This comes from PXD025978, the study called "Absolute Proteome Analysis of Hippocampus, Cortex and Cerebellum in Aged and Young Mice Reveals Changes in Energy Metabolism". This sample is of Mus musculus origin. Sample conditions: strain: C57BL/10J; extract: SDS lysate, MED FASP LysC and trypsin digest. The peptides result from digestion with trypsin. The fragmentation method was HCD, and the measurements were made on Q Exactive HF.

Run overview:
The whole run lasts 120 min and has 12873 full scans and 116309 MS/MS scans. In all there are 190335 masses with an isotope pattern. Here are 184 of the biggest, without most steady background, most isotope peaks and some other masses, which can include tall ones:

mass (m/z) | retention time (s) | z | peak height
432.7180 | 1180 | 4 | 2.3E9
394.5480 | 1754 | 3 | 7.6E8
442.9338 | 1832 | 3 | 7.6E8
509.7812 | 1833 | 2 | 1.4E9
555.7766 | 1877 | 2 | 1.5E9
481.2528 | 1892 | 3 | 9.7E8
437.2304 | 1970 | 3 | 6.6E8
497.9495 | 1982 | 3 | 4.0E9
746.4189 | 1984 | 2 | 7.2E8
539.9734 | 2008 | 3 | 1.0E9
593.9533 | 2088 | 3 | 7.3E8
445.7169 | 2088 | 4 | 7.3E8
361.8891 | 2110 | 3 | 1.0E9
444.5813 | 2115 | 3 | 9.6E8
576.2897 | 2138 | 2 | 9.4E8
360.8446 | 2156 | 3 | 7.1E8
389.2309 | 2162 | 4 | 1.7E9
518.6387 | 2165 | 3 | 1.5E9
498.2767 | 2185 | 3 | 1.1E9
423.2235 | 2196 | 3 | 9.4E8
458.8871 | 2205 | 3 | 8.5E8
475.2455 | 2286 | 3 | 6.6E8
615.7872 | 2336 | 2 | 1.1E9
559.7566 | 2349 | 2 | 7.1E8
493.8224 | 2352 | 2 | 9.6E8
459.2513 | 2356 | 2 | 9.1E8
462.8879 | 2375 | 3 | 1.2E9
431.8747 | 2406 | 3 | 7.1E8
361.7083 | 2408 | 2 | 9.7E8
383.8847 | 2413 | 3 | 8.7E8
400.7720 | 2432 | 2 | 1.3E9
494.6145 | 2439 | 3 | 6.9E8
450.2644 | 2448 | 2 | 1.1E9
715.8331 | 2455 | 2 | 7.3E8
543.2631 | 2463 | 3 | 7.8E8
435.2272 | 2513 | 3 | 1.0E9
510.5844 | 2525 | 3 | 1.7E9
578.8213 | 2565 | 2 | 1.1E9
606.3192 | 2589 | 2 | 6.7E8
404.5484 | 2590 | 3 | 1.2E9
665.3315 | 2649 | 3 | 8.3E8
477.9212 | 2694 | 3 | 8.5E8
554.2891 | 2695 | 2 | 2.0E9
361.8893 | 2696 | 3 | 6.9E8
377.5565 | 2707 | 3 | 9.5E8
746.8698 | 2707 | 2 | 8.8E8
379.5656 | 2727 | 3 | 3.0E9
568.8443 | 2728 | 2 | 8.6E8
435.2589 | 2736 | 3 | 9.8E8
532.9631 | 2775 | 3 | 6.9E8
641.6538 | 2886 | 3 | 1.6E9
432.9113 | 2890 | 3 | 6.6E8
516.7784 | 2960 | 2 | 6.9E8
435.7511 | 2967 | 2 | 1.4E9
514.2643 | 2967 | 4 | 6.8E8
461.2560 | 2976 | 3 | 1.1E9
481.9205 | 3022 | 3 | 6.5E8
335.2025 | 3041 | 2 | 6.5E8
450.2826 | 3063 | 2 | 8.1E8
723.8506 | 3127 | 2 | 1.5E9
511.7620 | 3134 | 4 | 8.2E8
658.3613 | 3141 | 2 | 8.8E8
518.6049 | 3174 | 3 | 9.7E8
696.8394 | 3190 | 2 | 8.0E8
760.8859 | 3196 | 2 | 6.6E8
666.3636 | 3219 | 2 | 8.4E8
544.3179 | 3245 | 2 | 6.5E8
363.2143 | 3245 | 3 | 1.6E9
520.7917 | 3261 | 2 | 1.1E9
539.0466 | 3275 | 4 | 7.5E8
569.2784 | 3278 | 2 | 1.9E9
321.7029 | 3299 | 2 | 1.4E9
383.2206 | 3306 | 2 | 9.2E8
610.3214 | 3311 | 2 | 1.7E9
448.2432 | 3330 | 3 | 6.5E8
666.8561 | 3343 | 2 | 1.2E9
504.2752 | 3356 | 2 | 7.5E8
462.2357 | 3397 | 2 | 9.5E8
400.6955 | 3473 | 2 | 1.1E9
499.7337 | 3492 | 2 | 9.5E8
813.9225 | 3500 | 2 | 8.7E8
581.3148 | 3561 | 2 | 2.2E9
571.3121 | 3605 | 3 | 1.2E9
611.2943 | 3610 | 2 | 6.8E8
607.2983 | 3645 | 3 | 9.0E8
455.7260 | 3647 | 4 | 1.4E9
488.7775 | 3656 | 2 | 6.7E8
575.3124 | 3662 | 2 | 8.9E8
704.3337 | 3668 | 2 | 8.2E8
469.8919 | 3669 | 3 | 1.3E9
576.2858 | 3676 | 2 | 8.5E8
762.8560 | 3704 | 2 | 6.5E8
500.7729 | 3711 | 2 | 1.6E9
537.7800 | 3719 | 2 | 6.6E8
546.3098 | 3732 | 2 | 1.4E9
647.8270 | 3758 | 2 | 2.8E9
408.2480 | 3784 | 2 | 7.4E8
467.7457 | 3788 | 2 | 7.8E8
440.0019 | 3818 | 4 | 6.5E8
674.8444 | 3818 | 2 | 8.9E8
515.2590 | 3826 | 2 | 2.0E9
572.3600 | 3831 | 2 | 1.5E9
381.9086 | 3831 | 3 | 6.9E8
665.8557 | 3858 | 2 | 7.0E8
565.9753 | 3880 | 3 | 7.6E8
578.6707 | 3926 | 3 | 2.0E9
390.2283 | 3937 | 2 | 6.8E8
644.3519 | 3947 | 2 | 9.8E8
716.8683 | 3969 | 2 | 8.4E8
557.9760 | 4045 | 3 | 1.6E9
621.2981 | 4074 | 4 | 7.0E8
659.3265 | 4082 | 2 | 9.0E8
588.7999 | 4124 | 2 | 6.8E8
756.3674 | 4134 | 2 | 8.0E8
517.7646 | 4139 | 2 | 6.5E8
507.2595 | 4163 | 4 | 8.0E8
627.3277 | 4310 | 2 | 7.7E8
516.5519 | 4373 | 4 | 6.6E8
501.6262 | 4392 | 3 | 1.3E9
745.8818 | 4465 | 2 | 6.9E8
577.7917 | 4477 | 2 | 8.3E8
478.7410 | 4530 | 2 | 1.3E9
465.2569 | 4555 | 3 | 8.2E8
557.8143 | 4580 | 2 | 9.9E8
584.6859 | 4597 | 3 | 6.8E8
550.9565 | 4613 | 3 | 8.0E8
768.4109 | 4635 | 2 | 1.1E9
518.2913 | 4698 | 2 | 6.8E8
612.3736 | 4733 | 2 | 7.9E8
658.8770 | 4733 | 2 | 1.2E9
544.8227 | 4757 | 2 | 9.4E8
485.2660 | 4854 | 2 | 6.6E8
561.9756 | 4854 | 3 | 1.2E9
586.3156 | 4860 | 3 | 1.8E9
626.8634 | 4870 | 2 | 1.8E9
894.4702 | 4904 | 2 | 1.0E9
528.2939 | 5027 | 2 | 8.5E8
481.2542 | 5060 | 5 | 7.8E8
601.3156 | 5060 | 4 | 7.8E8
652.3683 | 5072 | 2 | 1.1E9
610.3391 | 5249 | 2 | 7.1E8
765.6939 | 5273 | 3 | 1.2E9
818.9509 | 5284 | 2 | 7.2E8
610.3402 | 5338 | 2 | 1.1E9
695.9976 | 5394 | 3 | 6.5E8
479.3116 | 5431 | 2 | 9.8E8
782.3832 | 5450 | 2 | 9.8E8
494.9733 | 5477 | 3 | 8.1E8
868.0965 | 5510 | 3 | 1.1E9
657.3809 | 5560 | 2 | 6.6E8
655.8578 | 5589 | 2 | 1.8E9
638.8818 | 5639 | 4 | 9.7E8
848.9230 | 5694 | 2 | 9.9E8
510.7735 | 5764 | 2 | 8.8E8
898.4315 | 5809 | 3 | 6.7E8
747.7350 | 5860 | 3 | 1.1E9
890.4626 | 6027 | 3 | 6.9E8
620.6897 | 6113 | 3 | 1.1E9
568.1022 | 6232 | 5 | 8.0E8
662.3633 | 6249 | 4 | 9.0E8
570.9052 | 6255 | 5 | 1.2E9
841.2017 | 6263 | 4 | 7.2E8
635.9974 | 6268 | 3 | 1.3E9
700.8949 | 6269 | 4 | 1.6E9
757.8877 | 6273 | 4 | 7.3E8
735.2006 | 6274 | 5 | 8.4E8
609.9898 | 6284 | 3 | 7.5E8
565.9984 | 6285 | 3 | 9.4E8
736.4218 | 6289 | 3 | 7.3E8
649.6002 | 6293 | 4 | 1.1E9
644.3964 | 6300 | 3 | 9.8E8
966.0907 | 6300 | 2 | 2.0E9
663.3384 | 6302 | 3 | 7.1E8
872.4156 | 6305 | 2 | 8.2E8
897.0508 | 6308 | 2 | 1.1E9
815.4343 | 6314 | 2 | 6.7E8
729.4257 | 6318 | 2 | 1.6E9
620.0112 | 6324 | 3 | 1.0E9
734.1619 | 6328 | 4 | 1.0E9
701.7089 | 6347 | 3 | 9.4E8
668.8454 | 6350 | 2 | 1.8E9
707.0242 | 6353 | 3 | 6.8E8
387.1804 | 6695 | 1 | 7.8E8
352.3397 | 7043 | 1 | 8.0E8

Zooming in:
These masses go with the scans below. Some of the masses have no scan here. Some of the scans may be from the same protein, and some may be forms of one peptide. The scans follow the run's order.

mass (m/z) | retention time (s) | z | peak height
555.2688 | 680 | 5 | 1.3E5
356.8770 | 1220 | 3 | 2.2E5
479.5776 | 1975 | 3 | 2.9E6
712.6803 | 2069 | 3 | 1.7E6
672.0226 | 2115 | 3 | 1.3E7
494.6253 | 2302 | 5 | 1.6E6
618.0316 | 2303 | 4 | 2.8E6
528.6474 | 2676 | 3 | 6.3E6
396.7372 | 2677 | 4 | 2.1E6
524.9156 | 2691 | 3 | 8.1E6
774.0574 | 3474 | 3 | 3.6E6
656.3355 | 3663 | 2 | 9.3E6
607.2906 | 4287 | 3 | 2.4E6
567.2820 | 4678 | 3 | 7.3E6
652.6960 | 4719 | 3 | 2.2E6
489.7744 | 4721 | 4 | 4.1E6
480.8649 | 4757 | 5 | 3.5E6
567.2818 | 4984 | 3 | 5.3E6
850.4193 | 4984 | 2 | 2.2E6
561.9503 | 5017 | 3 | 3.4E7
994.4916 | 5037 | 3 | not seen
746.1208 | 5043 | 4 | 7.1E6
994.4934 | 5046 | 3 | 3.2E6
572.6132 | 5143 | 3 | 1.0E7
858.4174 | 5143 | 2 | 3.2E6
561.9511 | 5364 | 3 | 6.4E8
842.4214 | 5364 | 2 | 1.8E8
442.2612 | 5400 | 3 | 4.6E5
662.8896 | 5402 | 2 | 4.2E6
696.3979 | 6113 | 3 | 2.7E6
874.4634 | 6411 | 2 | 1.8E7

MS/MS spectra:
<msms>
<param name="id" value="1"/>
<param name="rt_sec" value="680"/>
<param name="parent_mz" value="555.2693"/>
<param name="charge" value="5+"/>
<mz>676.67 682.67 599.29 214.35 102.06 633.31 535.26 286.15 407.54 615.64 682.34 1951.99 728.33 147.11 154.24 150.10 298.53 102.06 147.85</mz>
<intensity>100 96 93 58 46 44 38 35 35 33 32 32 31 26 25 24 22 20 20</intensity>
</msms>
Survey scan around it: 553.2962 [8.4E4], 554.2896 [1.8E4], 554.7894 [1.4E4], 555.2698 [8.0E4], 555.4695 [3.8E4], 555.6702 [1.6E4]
Sequences that fit: unassigned

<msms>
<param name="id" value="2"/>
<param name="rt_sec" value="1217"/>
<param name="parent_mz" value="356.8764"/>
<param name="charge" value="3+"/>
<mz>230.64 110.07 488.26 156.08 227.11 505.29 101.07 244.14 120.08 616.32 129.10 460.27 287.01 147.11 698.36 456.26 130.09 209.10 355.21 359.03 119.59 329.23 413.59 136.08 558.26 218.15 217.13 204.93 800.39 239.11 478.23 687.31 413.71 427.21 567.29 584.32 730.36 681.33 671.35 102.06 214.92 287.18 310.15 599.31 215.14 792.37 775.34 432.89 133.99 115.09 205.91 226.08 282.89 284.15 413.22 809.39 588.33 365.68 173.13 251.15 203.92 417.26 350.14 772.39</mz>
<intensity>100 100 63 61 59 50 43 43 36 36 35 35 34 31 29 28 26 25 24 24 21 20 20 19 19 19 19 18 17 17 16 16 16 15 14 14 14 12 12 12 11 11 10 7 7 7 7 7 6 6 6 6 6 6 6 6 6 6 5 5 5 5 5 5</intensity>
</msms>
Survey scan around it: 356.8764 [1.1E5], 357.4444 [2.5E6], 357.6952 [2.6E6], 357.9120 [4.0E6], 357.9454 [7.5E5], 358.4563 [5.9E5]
Sequences that fit: none found

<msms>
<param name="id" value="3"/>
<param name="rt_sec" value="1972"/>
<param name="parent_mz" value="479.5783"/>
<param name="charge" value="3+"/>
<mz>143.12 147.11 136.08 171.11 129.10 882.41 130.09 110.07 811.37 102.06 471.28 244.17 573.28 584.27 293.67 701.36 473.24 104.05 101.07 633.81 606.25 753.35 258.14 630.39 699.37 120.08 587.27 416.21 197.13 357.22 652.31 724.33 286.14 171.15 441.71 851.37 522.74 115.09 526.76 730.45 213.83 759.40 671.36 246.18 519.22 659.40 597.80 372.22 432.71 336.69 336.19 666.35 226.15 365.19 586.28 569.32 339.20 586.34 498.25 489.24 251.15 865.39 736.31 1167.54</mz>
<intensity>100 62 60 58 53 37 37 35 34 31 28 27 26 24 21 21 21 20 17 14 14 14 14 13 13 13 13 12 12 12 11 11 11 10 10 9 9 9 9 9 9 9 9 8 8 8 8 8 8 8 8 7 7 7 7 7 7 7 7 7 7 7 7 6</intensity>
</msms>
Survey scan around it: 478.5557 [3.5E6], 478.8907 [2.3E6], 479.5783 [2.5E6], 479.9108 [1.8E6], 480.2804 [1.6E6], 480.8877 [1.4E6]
Sequences that fit: {"AVVN[Deamidated]GLASGNHGPDK": "highly likely, 90%"}
Assigned peaks: imm. H (110.07) | y1-H2O (129.10) | y1-NH3 (130.09) | a2 (143.12) | y1 (147.11) | b2 (171.11) | int(N[Deamidated]GL) (286.14) | y4 (416.21) | y9++ (441.71) | y10-H2O++ (489.24) | y10++ (498.25) | y11++ (526.76) | y12++ (584.27) | y13++ (633.81) | y7 (724.33) | y8 (811.37) | y9-NH3 (865.39) | y9 (882.41) | y12 (1167.54)

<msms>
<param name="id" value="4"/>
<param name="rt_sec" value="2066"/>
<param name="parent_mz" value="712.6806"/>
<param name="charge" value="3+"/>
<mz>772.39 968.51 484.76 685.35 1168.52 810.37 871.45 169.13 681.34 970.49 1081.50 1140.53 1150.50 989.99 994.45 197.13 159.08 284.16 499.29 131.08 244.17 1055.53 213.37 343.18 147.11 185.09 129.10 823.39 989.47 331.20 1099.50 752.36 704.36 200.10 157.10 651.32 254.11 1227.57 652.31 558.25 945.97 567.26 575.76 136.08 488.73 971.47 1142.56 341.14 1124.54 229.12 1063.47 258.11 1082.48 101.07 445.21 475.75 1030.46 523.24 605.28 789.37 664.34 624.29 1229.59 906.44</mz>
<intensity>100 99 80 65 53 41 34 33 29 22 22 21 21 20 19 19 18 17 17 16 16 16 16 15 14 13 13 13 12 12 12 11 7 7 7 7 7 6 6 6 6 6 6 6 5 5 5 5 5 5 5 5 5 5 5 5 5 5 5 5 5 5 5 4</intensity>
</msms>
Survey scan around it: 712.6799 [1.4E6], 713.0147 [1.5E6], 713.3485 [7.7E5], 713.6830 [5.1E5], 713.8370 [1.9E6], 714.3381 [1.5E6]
Sequences that fit: {"ASSSYRGTPSSSPVSPQESPK": "almost certain, 99%"}
Assigned peaks: imm. Q (101.07) | y1-H2O (129.10) | a2 (131.08) | imm. Y (136.08) | y1 (147.11) | y3-H2O++ (157.10) | b2 (159.08) | int(PV-CO) (169.13) | int(PS) (185.09) | int(PV) (197.13) | y2 (244.17) | int(QE) (258.11) | int(SPV) (284.16) | y3 (331.20) | y6++ (343.18) | b9-H2O++ (445.21) | y9-H2O++ (475.75) | y9++ (484.76) | b10-H2O++ (488.73) | b12-H2O++ (575.76) | b13-H2O++ (624.29) | b6 (652.31) | y6 (685.35) | y7 (772.39) | b8 (810.37) | y8 (871.45) | y18++ (945.97) | y9 (968.51) | y19++ (989.47) | b10 (994.45) | y10 (1055.53) | b11 (1081.50) | a12 (1140.53) | y11 (1142.56) | b12-H2O (1150.50) | b12 (1168.52) | y12 (1229.59)

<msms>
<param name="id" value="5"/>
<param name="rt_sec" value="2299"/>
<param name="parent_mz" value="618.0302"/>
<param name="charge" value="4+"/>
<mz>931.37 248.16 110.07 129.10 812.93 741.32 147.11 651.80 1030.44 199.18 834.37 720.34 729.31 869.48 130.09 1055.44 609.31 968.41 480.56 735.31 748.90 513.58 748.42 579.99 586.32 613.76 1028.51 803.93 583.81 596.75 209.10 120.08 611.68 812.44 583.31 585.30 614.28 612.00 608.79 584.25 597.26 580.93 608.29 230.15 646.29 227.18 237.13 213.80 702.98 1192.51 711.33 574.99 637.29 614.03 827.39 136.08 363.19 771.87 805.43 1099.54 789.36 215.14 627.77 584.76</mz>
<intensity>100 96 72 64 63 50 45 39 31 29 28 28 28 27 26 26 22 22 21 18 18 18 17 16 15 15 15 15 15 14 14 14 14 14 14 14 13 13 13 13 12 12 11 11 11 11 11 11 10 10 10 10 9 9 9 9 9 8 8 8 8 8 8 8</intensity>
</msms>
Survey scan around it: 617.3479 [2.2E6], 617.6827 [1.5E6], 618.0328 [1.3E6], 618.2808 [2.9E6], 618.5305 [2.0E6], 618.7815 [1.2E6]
Sequences that fit: {"LNRDDDSDVHSPRYSFSDDTK": "almost certain, 99%"}
Assigned peaks: imm. H (110.07) | imm. F (120.08) | y1-H2O (129.10) | y1-NH3 (130.09) | imm. Y (136.08) | y1 (147.11) | y2-H2O (230.15) | int(VH) (237.13) | y2 (248.16) | y3 (363.19) | y12+++ (480.56) | y13+++ (513.58) | y15+++ (580.93) | b5-NH3 (597.26) | y10++ (608.29) | y10++ 13C (608.79) | precursor-NH3++++ (613.76) | b11++ (627.77) | y11++ (651.80) | b18+++ (702.98) | y12-H2O++ (711.33) | y12++ (720.34) | b6 (729.31) | b19+++ (741.32) | y14++ (827.39) | b8 (931.37) | b9 (1030.44)

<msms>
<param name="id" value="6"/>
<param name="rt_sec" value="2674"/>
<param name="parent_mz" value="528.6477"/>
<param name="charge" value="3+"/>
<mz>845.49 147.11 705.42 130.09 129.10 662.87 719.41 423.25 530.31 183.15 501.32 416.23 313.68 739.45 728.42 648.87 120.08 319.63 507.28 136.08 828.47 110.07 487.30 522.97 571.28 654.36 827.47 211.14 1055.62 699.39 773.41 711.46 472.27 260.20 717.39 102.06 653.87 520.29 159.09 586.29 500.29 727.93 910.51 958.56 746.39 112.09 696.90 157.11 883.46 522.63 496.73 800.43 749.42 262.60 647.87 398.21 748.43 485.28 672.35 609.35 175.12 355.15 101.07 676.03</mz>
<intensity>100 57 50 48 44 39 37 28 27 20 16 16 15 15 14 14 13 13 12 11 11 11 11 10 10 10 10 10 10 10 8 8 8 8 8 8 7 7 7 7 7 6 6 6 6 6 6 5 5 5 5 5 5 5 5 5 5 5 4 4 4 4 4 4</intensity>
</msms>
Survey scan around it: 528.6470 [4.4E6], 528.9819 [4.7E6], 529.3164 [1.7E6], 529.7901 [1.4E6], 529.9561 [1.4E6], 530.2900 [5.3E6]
Sequences that fit: {"RSATLPLPARSSSLK": "almost certain, 99%"}
Assigned peaks: imm. R-NH3 (112.09) | y1-H2O (129.10) | y1-NH3 (130.09) | y1 (147.11) | int(LP-CO) (183.15) | int(LP) (211.14) | y2 (260.20) | b6++ (313.68) | b4-H2O (398.21) | b4 (416.23) | y8++ (423.25) | precursor-NH3+++ (522.97) | int(PARSSS) (586.29) | b13-H2O++ (653.87) | b13-NH3++ (654.36) | b13++ (662.87) | y14-H2O++ (705.42) | b14++ (719.41) | b7 (739.45) | y7 (748.43) | y8-H2O (827.47) | y8 (845.49) | y9 (958.56) | y10 (1055.62)

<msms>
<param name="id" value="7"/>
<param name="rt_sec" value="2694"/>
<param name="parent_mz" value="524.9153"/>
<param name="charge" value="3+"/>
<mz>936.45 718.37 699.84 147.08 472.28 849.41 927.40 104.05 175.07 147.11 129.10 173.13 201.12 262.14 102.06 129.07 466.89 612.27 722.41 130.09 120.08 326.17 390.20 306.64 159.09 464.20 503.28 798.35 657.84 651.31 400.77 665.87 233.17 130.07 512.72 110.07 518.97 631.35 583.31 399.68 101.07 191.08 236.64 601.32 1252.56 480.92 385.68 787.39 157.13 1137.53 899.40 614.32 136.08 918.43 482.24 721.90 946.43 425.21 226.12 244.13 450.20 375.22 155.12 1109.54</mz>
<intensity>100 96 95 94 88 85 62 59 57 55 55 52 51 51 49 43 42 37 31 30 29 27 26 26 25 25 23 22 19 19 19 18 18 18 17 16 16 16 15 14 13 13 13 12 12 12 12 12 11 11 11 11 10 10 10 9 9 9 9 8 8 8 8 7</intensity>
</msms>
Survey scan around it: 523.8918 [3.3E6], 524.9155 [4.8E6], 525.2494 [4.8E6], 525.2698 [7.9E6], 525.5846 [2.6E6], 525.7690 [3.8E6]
Sequences that fit: {"SSPERNDWEPLDK": "almost certain, 99%"}
Assigned peaks: imm. E (102.06) | y1-H2O (129.10) | y1-NH3 (130.09) | a2 (147.08) | y1 (147.11) | imm. W (159.09) | b2 (175.07) | y4++ (236.64) | a3 (244.13) | y2 (262.14) | int(PLD) (326.17) | y3 (375.22) | y11+++ (466.89) | y4 (472.28) | y5-H2O (583.31) | y5 (601.32) | int(PERND) (612.27) | y10++ (651.31) | y11++ (699.84) | int(PERNDW) (798.35)

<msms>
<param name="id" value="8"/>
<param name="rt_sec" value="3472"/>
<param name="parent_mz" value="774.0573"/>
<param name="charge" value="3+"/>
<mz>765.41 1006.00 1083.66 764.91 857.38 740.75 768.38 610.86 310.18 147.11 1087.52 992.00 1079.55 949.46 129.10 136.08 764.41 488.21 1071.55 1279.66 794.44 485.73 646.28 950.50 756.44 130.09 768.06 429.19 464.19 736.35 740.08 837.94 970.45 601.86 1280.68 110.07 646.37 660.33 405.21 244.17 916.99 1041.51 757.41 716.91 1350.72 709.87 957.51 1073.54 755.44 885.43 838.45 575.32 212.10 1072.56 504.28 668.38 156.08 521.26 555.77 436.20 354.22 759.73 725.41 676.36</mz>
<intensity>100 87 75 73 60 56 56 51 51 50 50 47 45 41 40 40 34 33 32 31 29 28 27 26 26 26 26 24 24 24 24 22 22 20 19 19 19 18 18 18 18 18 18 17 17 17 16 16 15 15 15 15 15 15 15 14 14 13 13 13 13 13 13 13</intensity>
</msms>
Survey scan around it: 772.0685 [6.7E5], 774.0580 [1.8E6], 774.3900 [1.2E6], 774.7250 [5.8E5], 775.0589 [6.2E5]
Sequences that fit: {"RESDGTPGGLASLENERQIYK": "almost certain, 99%"}
Assigned peaks: y1-H2O (129.10) | y1-NH3 (130.09) | imm. Y (136.08) | y1 (147.11) | int(PGG) (212.10) | y2 (310.18) | y5++ (354.22) | int(QIY) (405.21) | b9++ (429.19) | b10++ (485.73) | b4 (488.21) | b11++ (521.26) | b12-H2O++ (555.77) | b6 (646.28) | precursor-H2O+++ (768.06) | precursor-NH3+++ (768.38) | y15++ (837.94) | b9 (857.38) | b17++ (885.43) | y17++ (916.99) | b18++ (949.46) | y7 (950.50) | b10 (970.45) | b19++ (1006.00) | b11 (1041.51) | y20-H2O++ (1073.54) | y8 (1079.55) | b20++ (1087.52) | y10 (1279.66) | y11 (1350.72)

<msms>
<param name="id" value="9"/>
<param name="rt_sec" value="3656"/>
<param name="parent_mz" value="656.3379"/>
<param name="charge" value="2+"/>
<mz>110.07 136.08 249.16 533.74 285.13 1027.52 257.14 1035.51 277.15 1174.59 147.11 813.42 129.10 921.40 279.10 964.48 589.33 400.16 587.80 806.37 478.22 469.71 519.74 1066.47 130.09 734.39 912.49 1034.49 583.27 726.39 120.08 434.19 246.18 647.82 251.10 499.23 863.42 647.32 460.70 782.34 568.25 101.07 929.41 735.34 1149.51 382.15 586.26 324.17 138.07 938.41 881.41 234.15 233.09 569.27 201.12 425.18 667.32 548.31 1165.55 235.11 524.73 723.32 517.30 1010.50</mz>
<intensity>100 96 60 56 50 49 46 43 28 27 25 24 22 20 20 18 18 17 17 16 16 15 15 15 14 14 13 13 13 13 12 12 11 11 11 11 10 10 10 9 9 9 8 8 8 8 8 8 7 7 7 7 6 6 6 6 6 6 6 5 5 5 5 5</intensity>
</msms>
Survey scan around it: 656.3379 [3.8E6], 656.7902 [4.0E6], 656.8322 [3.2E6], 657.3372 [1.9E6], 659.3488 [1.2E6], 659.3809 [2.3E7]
Sequences that fit: {"YLATEWNTVSK": "highly likely, 90%"}
Assigned peaks: y1-H2O (129.10) | y1-NH3 (130.09) | imm. Y (136.08) | y1 (147.11) | y2 (234.15) | a2 (249.16) | b2 (277.15) | y5 (548.31) | precursor-H2O++ (647.32) | precursor-NH3++ (647.82) | y6 (734.39) | y7 (863.42) | y8 (964.48) | y9 (1035.51) | b10 (1165.55)

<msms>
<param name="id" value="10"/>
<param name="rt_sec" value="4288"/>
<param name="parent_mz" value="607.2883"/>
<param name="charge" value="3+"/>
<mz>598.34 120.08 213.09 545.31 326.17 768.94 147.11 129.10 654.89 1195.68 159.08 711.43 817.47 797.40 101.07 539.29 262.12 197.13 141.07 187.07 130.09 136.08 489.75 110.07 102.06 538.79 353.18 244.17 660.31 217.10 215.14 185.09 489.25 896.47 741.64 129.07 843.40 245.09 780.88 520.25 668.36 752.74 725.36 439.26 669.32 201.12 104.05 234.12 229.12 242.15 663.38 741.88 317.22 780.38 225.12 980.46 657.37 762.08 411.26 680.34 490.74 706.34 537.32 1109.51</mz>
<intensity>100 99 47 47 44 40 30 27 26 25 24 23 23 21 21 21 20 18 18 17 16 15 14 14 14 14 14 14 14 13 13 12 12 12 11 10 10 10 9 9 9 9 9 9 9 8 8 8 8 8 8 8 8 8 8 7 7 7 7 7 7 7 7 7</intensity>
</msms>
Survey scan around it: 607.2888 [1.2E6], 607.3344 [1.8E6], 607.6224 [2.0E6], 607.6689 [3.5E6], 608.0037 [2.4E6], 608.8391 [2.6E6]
Sequences that fit: {"FNFNGDTQVEMSFRK": "almost certain, 99%"}
Assigned peaks: imm. Q (101.07) | imm. E (102.06) | imm. M (104.05) | imm. F (120.08) | y1-H2O (129.10) | y1-NH3 (130.09) | y1 (147.11) | a2 (234.12) | b2-NH3 (245.09) | b2 (262.12) | y5-NH3++ (326.17) | y13+++ (520.25) | y4 (537.32) | y5 (668.36) | y12++ (706.34) | y6-NH3 (780.38) | y6 (797.40) | y7 (896.47)

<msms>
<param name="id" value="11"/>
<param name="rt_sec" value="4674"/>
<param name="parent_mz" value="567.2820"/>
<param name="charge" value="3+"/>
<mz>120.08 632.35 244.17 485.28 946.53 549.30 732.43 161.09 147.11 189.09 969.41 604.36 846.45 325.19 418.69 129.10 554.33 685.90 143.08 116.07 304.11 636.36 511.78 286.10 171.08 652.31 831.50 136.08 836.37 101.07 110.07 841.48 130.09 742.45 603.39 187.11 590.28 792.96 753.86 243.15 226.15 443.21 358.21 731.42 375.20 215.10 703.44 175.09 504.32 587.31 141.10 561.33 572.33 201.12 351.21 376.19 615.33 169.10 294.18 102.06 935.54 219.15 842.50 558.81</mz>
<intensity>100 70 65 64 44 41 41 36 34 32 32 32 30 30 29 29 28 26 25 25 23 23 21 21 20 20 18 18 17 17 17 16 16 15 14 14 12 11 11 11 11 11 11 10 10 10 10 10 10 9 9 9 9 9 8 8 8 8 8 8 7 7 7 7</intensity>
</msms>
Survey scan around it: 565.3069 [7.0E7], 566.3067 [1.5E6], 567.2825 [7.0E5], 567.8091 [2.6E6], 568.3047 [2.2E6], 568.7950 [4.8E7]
Sequences that fit: {"RSIQFVDW[Oxidation]CPTGFK": "highly likely, 90%"}
Assigned peaks: imm. Q (101.07) | imm. F (120.08) | y1-H2O (129.10) | y1-NH3 (130.09) | y1 (147.11) | b4++ (243.15) | y2 (294.18) | y3 (351.21) | y7-H2O++ (418.69) | b4 (485.28) | y5 (549.30) | a5 (604.36) | b5-NH3 (615.33) | b5 (632.35) | y6 (652.31) | b6 (731.42) | y7-H2O (836.37) | b7 (846.45) | y8 (969.41)

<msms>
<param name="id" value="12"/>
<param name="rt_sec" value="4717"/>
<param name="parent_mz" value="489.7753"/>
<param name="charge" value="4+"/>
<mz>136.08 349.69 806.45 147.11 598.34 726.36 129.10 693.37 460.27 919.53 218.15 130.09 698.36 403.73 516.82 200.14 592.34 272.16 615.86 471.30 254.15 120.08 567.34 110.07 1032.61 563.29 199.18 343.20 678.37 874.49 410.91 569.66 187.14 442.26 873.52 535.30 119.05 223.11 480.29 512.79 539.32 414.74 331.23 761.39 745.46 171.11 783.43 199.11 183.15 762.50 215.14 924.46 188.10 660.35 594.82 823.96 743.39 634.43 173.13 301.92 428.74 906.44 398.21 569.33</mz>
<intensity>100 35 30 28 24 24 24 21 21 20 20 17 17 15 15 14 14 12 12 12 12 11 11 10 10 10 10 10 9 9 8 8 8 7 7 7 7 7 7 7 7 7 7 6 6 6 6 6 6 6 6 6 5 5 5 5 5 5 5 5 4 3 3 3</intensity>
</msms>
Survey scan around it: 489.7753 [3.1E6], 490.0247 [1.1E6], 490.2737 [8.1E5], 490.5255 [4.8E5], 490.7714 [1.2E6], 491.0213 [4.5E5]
Sequences that fit: {"YSVRGYPTLLLFRGGEK": "almost certain, 99%"}
Assigned peaks: imm. F (120.08) | y1-H2O (129.10) | y1-NH3 (130.09) | imm. Y (136.08) | y1 (147.11) | int(PT-CO) (171.11) | int(TL-CO) (187.14) | int(PT) (199.11) | int(TL) (215.14) | a2 (223.11) | y7++ (403.73) | y11+++ (410.91) | y8++ (460.27) | y9++ (516.82) | a5 (535.30) | b5 (563.29) | y10++ (567.34) | y15+++ (569.33) | y16+++ (598.34) | y11++ (615.86) | y6 (693.37) | a6 (698.36) | b6 (726.36) | y7 (806.45) | b8-H2O (906.44) | y8 (919.53) | b8 (924.46) | y9 (1032.61)

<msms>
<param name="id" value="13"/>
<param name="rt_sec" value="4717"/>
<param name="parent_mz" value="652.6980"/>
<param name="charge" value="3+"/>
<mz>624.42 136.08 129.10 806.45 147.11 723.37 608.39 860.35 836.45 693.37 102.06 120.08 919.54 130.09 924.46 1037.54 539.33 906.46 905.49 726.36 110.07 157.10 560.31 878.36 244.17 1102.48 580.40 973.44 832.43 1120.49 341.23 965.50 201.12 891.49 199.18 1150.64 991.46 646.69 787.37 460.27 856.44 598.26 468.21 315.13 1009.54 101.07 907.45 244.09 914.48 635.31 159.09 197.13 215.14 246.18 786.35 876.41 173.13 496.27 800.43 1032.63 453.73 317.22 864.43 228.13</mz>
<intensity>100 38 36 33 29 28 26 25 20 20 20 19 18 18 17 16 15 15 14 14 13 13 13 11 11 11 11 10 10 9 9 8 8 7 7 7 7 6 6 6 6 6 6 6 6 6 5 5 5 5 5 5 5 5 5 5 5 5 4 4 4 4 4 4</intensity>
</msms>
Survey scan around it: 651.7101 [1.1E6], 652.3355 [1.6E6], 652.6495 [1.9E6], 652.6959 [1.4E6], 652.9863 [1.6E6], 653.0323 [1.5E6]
Same neutral mass as scan 12, in a different charge state and at about the same time. The peaks in common include scan 12's b6, b8, y1, y6, y7, y8, y8++ and y9.
Sequences that fit: {"YSVRGYPTLLLFRGGEK": "highly likely, 90%"}
Assigned peaks: imm. E (102.06) | imm. F (120.08) | y1-H2O (129.10) | y1-NH3 (130.09) | imm. Y (136.08) | y1 (147.11) | int(GGE) (244.09) | b8-H2O++ (453.73) | y8++ (460.27) | precursor-H2O+++ (646.69) | y6 (693.37) | b6 (726.36) | y7 (806.45) | b16++ (905.49) | y8 (919.54) | b8 (924.46) | a9 (1009.54) | y9 (1032.63) | b9 (1037.54)

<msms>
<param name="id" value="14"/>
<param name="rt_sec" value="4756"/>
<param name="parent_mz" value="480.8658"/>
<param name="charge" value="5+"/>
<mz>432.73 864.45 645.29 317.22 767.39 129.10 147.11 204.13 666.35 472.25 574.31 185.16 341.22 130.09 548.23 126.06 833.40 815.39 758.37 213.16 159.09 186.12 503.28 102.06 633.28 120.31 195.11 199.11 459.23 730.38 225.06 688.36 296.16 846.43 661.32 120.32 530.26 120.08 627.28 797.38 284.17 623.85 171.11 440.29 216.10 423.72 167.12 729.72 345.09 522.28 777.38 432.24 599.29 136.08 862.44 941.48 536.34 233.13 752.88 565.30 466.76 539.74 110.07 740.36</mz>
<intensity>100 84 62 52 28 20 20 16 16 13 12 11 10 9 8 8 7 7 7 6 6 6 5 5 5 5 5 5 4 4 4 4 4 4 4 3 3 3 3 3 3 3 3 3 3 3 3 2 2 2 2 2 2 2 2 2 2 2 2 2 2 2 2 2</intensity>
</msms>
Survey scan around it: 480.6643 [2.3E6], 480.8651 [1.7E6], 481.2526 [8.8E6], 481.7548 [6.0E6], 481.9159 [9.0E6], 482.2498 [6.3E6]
Sequences that fit: {"VLLRPQTSEEVSQILRHCYK isolated at M+1": "highly likely, 90%"}
Assigned peaks: imm. E (102.06) | imm. H (110.07) | y1-H2O (129.10) | y1-NH3 (130.09) | imm. Y (136.08) | y1 (147.11) | a2 (185.16) | b2 (213.16) | y7++ (466.76) | y8-NH3++ (522.28) | y9-H2O++ (565.30) | y9++ (574.31) | y11++ (688.36) | y18+++ (729.72) | y12++ (752.88)

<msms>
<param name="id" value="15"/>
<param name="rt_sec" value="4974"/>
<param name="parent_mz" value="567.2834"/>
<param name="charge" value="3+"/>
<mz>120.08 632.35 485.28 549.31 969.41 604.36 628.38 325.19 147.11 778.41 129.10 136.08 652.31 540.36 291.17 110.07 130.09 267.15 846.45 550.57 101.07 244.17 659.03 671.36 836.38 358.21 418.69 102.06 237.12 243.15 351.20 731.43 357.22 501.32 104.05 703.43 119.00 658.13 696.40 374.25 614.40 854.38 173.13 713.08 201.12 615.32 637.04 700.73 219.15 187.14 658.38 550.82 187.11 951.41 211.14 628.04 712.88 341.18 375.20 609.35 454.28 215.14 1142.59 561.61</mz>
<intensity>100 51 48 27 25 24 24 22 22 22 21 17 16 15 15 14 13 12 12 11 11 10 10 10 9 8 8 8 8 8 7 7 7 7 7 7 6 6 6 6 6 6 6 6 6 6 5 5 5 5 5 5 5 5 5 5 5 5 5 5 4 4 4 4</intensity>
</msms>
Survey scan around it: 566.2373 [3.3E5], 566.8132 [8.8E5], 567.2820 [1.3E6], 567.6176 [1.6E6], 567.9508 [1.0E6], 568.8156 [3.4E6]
Same precursor as scan 11, but 5 min later. Shared peaks include scan 11's b5, b6, b7, y1, y3, y5, y6 and y8.
Sequences that fit: {"RSIQFVDW[Oxidation]CPTGFK": "highly likely, 90%"}
Assigned peaks: imm. Q (101.07) | imm. F (120.08) | y1-H2O (129.10) | y1-NH3 (130.09) | y1 (147.11) | int(SI-CO) (173.13) | int(SI) (201.12) | b4++ (243.15) | y3 (351.20) | b3 (357.22) | int(QFV) (375.20) | y7-H2O++ (418.69) | b4 (485.28) | y5 (549.31) | precursor-NH3+++ (561.61) | a5 (604.36) | b5-NH3 (615.32) | b5 (632.35) | y6 (652.31) | a6 (703.43) | b6 (731.43) | y7-H2O (836.38) | b7 (846.45) | y7 (854.38) | y8-H2O (951.41) | y8 (969.41)

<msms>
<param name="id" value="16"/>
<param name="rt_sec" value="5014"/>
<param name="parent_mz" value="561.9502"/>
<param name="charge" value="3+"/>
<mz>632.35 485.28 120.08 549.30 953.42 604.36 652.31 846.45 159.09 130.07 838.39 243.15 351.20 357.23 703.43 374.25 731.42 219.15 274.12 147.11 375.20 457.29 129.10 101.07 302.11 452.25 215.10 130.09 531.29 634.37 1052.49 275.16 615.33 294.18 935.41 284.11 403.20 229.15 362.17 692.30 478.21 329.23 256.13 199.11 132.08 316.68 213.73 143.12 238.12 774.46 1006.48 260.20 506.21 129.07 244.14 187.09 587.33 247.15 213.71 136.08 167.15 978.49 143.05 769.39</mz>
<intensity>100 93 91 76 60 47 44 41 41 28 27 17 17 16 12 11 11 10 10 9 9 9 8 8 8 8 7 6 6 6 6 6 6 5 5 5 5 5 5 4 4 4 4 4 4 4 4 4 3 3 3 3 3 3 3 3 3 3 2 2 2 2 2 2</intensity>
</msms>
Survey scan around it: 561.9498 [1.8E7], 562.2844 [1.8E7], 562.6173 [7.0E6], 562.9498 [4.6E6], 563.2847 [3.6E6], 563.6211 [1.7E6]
Relative to scan 11, this peptide measures about 16.00 Da lighter. Shared peaks include scan 11's b5, b6, b7, y1, y2, y3, y5 and y6. Moved by the same mass: that scan's y8 to 953.42.
Sequences that fit: {"RSIQFVDWCPTGFK": "almost certain, 99%"}
Assigned peaks: imm. Q (101.07) | imm. F (120.08) | y1-H2O (129.10) | y1-NH3 (130.09) | y1 (147.11) | imm. W (159.09) | int(PT) (199.11) | int(VD) (215.10) | int(FV-CO) (219.15) | int(PTG-H2O) (238.12) | b4++ (243.15) | b2 (244.14) | int(FV) (247.15) | int(PTG) (256.13) | int(DW-CO) (274.12) | y5++ (275.16) | y2 (294.18) | int(DW) (302.11) | b5++ (316.68) | a3 (329.23) | y3 (351.20) | b3 (357.23) | int(FVD) (362.17) | int(QFV) (375.20) | int(PTGF) (403.20) | y4 (452.25) | a4 (457.29) | b4 (485.28) | y5-H2O (531.29) | y5 (549.30) | a5 (604.36) | b5-NH3 (615.33) | b5 (632.35) | y6 (652.31) | a6 (703.43) | b6 (731.42) | y7 (838.39) | b7 (846.45) | y8-H2O (935.41) | y8 (953.42) | y9 (1052.49)

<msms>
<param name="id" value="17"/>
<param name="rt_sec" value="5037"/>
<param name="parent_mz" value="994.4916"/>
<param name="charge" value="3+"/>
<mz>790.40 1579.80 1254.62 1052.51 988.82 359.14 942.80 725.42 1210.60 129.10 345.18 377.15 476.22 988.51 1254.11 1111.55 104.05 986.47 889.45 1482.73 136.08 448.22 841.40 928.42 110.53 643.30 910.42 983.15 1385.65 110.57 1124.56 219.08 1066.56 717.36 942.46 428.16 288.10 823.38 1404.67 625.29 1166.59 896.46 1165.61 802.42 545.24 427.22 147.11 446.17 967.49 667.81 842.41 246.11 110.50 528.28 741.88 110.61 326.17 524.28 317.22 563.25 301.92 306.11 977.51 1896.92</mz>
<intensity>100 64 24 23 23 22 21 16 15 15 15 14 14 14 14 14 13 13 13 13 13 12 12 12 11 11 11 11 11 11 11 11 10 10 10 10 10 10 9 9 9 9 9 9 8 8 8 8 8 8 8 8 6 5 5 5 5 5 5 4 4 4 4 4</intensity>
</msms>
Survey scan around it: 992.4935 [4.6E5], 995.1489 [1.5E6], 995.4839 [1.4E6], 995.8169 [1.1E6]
Sequences that fit: {"KSSAVSPTPDITSEPPGYIYSSNFHAVK isolated at M+2": "highly likely, 90%"}
Assigned peaks: y1-H2O (129.10) | imm. Y (136.08) | y1 (147.11) | int(SSA) (246.11) | y3 (317.22) | int(PDI) (326.17) | int(SSAV) (345.18) | int(TPDI) (427.22) | int(PPGYI) (528.28) | int(PDITSE) (643.30) | y13++ (741.88) | y14++ (790.40) | y7 (802.42) | y8 (889.45) | y9 (1052.51) | b11-NH3 (1066.56) | y20++ (1111.55) | y10 (1165.61) | b12-H2O (1166.59) | y22++ (1210.60) | y23++ (1254.11) | b13-NH3 (1254.62) | y13 (1482.73) | y14 (1579.80) | y17 (1896.92)

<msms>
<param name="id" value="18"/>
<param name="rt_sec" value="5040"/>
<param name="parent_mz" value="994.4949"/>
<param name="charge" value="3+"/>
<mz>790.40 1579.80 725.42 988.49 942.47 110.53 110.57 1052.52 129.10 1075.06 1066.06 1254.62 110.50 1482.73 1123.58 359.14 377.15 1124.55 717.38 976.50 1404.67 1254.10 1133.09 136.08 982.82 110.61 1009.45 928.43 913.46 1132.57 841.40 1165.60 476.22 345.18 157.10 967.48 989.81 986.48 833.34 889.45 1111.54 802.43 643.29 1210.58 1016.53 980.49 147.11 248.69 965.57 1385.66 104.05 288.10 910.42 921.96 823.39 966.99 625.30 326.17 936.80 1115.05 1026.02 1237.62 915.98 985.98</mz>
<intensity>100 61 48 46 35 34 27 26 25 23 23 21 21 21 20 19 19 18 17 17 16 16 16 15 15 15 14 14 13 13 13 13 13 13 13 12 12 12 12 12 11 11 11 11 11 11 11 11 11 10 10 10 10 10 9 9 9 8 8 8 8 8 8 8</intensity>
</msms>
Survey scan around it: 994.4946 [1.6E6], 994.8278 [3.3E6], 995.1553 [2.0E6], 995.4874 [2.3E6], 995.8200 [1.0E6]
Sequences that fit: {"KSSAVSPTPDITSEPPGYIYSSNFHAVK isolated at M+2": "highly likely, 90%"}
Assigned peaks: y1-H2O (129.10) | imm. Y (136.08) | y1 (147.11) | int(PDI) (326.17) | int(SSAV) (345.18) | int(PDITSE) (643.29) | y14++ (790.40) | y7 (802.43) | y8 (889.45) | y9 (1052.52) | y20++ (1111.54) | b22-NH3++ (1124.55) | y10 (1165.60) | y22++ (1210.58) | y23++ (1254.10) | b13-NH3 (1254.62) | y12 (1385.66) | y13 (1482.73) | y14 (1579.80)

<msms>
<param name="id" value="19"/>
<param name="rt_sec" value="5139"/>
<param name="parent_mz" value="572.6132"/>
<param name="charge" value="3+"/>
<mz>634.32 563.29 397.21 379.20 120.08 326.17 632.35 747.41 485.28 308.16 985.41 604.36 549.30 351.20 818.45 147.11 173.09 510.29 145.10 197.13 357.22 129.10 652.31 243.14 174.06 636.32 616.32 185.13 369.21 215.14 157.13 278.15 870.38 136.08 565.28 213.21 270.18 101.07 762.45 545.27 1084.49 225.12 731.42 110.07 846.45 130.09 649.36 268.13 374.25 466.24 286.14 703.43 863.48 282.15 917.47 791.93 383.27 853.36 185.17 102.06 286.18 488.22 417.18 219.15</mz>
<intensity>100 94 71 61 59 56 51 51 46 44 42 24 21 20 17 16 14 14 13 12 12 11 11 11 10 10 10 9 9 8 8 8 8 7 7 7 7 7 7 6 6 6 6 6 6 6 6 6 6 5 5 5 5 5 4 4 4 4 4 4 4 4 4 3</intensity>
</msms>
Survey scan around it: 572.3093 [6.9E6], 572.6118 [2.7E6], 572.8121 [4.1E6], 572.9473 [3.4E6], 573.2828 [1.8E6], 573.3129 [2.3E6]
Against scan 16, the neutral mass is about 31.99 Da heavier. The peaks in common include that scan's b4++, b5, b6, b7, y1, y3, y5 and y6. Shifted by that mass: scan 16's y7 to 870.38, y8 to 985.41.
Sequences that fit: {"RSIQFVDW[Dioxidation]CPTGFK": "highly likely, 85%"}
Assigned peaks: imm. Q (101.07) | imm. F (120.08) | y1-H2O (129.10) | y1-NH3 (130.09) | y1 (147.11) | b4++ (243.14) | y3 (351.20) | b3 (357.22) | b4 (485.28) | y5 (549.30) | a5 (604.36) | b5 (632.35) | y6 (652.31) | a6 (703.43) | b6 (731.42) | b7 (846.45) | y7-NH3 (853.36) | y7 (870.38) | y8 (985.41)

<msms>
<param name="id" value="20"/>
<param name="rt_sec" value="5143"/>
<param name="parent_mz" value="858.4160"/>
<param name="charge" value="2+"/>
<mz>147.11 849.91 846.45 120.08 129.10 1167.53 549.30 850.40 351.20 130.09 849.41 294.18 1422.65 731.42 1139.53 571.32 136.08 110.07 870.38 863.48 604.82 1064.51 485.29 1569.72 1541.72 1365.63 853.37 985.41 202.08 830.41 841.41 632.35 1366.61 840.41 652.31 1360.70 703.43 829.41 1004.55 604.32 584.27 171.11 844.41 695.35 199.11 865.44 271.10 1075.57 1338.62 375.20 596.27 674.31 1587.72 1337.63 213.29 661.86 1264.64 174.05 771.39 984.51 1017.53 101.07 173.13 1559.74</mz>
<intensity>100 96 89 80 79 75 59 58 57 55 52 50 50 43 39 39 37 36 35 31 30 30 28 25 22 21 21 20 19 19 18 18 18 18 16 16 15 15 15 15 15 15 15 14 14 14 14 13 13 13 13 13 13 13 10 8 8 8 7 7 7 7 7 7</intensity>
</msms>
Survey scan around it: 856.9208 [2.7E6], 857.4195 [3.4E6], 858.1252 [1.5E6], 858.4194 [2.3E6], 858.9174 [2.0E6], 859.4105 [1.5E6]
The same neutral mass as scan 19, in a different charge state and at about the same time. The peaks in common include scan 19's b6, b7, y1, y3, y5, y6, y7 and y8.
Sequences that fit: {"RSIQFVDW[Dioxidation]CPTGFK": "highly likely, 90%"}
Assigned peaks: imm. Q (101.07) | imm. F (120.08) | y1-H2O (129.10) | y1-NH3 (130.09) | y1 (147.11) | int(PT-CO) (171.11) | int(PT) (199.11) | y2 (294.18) | y3 (351.20) | int(QFV) (375.20) | b4 (485.29) | y5 (549.30) | b9++ (584.27) | b5 (632.35) | y6 (652.31) | b11-H2O++ (674.31) | a6 (703.43) | b6 (731.42) | b7-NH3 (829.41) | b7 (846.45) | precursor-H2O++ (849.41) | precursor-NH3++ (849.91) | y7-NH3 (853.37) | y7 (870.38) | y8 (985.41) | b8 (1064.51) | a9 (1139.53) | b9 (1167.53) | a11 (1337.63) | b11 (1365.63) | b12 (1422.65) | y13-H2O (1541.72) | y13 (1559.74) | b13 (1569.72)

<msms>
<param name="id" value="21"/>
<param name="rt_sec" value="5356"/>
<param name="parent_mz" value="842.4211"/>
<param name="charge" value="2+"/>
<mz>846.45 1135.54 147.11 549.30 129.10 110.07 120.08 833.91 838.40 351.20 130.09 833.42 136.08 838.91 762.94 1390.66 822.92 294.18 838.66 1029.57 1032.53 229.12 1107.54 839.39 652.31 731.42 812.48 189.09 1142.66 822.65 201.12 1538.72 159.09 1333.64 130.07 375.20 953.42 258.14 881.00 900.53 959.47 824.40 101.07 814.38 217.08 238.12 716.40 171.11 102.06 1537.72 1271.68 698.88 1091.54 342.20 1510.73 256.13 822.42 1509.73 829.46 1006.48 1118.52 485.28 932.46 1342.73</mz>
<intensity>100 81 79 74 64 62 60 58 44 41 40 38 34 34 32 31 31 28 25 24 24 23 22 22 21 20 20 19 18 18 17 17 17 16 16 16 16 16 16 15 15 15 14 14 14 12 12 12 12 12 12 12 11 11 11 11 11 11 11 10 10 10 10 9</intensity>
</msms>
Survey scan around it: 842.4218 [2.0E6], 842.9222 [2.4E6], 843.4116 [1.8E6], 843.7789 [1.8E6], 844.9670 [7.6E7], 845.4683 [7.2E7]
Same neutral mass as scan 16, at another charge, but 6 min later. Recurring here: scan 16's b7, y1, y2, y3, y5, y6, y7 and y8.
Sequences that fit: {"RSIQFVDWCPTGFK": "almost certain, 99%"}
Assigned peaks: imm. Q (101.07) | imm. F (120.08) | y1-H2O (129.10) | y1-NH3 (130.09) | y1 (147.11) | imm. W (159.09) | int(SI) (201.12) | int(PTG-H2O) (238.12) | int(PTG) (256.13) | y2 (294.18) | y3 (351.20) | int(QFV) (375.20) | b4 (485.28) | y5 (549.30) | y6 (652.31) | b6 (731.42) | precursor-H2O++ (833.42) | precursor-NH3++ (833.91) | y7 (838.40) | b7 (846.45) | y8 (953.42) | b8 (1032.53) | a9 (1107.54) | b9 (1135.54) | b11 (1333.64) | b12 (1390.66) | y13-H2O (1509.73) | y13-H2O 13C (1510.73) | b13 (1537.72) | b13 13C (1538.72)
Likely interfering peptide: EVLAELEALEGRVQK, 2+, precursor 842.47. Ions: b2 (229.12) | b3 (342.20) | y6 (716.40) | y8 (900.53) | y9 (1029.57) | y10 (1142.66) | y12 (1342.73)

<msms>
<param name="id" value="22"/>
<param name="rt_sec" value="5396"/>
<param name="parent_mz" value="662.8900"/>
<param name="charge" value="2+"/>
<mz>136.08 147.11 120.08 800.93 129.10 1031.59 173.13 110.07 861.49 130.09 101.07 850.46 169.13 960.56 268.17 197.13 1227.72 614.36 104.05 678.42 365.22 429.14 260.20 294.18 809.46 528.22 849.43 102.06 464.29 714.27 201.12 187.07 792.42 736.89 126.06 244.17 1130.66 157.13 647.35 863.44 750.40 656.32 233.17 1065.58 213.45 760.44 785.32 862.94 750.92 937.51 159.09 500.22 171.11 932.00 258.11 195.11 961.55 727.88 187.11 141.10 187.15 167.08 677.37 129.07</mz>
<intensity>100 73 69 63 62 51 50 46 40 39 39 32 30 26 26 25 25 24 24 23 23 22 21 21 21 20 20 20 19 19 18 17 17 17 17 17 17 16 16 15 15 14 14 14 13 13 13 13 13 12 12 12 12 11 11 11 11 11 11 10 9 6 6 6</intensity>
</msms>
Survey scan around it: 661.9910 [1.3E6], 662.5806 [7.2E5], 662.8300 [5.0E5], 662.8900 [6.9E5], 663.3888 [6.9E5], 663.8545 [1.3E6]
Sequences that fit: {"PPVAVTLMQQLK": "almost certain, 99%"}
Assigned peaks: imm. Q (101.07) | imm. M (104.05) | y1-H2O (129.10) | y1-NH3 (130.09) | y1 (147.11) | b2 (195.11) | y2 (260.20) | int(PVA) (268.17) | b3 (294.18) | b4 (365.22) | b5 (464.29) | y11++ (614.36) | y5 (647.35) | b7 (678.42) | y6 (760.44) | b8 (809.46) | y7 (861.49) | b9 (937.51) | y8 (960.56) | y9 (1031.59) | b10 (1065.58) | y10 (1130.66) | y11 (1227.72)

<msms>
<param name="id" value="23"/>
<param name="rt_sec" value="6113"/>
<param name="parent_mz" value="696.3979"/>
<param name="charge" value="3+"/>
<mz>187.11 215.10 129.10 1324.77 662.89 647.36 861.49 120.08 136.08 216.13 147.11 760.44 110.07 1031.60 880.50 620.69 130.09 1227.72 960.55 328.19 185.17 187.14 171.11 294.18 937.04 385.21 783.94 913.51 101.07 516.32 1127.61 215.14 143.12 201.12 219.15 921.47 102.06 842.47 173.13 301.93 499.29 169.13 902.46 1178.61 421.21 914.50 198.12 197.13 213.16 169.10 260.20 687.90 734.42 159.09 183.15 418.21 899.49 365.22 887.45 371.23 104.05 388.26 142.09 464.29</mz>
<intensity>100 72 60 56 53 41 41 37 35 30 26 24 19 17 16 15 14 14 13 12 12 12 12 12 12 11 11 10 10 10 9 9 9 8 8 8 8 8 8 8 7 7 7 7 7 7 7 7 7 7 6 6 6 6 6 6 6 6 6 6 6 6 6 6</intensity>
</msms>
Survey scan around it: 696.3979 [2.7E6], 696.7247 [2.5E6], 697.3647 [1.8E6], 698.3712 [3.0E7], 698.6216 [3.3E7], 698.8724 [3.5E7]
Relative to scan 22, this peptide measures about 762.41 Da heavier. Recurring here: that scan's y1, y2, y5, y6, y7, y8, y9 and y11. Moved by the same mass: scan 22's b4 to 1127.61 (b11 here).
Sequences that fit: {"DVLGYSKPPVAVTLMQQLK": "highly likely, 90%"}
Assigned peaks: imm. Q (101.07) | imm. M (104.05) | y1-H2O (129.10) | y1-NH3 (130.09) | imm. Y (136.08) | int(LG-CO) (143.12) | y1 (147.11) | int(PV-CO) (169.13) | int(LG) (171.11) | int(VT-CO) (173.13) | int(VL-CO) (185.17) | a2 (187.11) | int(PV) (197.13) | int(SK-H2O) (198.12) | int(VT) (201.12) | int(VL) (213.16) | b2 (215.10) | int(SK) (216.13) | y2 (260.20) | int(PPV) (294.18) | b3 (328.19) | int(PPVA) (365.22) | y3-NH3 (371.23) | b4 (385.21) | y3 (388.26) | int(PPVAV) (464.29) | y4-NH3 (499.29) | y4 (516.32) | y5 (647.36) | y12++ (662.89) | y6 (760.44) | y7 (861.49) | y16++ (880.50) | b17++ (914.50) | y17++ (937.04) | y8 (960.55) | y9 (1031.60) | b11 (1127.61) | y11 (1227.72) | y12 (1324.77)

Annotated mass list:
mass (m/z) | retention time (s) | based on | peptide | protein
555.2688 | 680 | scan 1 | unknown | -
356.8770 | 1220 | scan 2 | unknown | -
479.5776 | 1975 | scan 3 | AVVN[Deamidated]GLASGNHGPDK | Sorbs1
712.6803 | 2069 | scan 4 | ASSSYRGTPSSSPVSPQESPK | Sorbs1
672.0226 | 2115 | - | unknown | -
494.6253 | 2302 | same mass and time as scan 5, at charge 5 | LNRDDDSDVHSPRYSFSDDTK | Sorbs1
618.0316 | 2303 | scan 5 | LNRDDDSDVHSPRYSFSDDTK | Sorbs1
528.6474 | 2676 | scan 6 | RSATLPLPARSSSLK | Sorbs1
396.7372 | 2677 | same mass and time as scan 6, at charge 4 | RSATLPLPARSSSLK | Sorbs1
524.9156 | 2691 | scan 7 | SSPERNDWEPLDK | Sorbs1
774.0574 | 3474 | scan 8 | RESDGTPGGLASLENERQIYK | Sorbs1
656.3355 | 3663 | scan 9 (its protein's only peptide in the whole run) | YLATEWNTVSK | Lpar1 (rests on one peptide)
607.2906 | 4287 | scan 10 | FNFNGDTQVEMSFRK | Sorbs1
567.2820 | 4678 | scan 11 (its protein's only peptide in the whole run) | RSIQFVDW[Oxidation]CPTGFK | Tuba1b (or a close relative) (rests on one peptide)
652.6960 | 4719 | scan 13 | YSVRGYPTLLLFRGGEK | Txndc5
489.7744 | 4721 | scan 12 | YSVRGYPTLLLFRGGEK | Txndc5
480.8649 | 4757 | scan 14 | VLLRPQTSEEVSQILRHCYK isolated at M+1 | D2hgdh
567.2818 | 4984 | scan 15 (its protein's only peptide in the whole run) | RSIQFVDW[Oxidation]CPTGFK | Tuba1b (or a close relative) (rests on one peptide)
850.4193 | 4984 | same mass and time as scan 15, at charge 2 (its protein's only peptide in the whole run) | RSIQFVDW[Oxidation]CPTGFK | Tuba1b (or a close relative) (rests on one peptide)
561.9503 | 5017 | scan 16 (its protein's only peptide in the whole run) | RSIQFVDWCPTGFK | Tuba1b (or a close relative) (rests on one peptide)
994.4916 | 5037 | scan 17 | KSSAVSPTPDITSEPPGYIYSSNFHAVK isolated at M+2 | a variant or close relative of Sorbs1
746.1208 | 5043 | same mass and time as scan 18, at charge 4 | KSSAVSPTPDITSEPPGYIYSSNFHAVK isolated at M+2 | a variant or close relative of Sorbs1
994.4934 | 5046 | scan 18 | KSSAVSPTPDITSEPPGYIYSSNFHAVK isolated at M+2 | a variant or close relative of Sorbs1
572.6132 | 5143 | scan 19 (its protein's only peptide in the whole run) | RSIQFVDW[Dioxidation]CPTGFK | Tuba1b (or a close relative) (rests on one peptide)
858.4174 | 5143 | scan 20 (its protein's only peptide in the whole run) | RSIQFVDW[Dioxidation]CPTGFK | Tuba1b (or a close relative) (rests on one peptide)
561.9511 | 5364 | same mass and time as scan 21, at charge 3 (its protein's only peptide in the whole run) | RSIQFVDWCPTGFK | Tuba1b (or a close relative) (rests on one peptide)
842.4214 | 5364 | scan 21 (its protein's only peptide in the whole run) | RSIQFVDWCPTGFK | Tuba1b (or a close relative) (rests on one peptide)
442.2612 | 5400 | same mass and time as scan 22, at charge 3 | PPVAVTLMQQLK | D2hgdh
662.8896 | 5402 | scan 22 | PPVAVTLMQQLK | D2hgdh
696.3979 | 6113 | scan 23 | DVLGYSKPPVAVTLMQQLK | D2hgdh
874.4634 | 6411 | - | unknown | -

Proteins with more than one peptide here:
- Scans 3, 4, 5, 6, 7, 8, 10, 17 and 18: 8 peptides of Sorbin and SH3 domain-containing protein 1 (Sorbs1, Q62417) or of its close relatives.
- Scans 14, 22 and 23: 3 peptides of D-2-hydroxyglutarate dehydrogenase, mitochondrial (D2hgdh, Q8CIM3). These scans cover residues 116-135 and 498-516 of its 535 residues.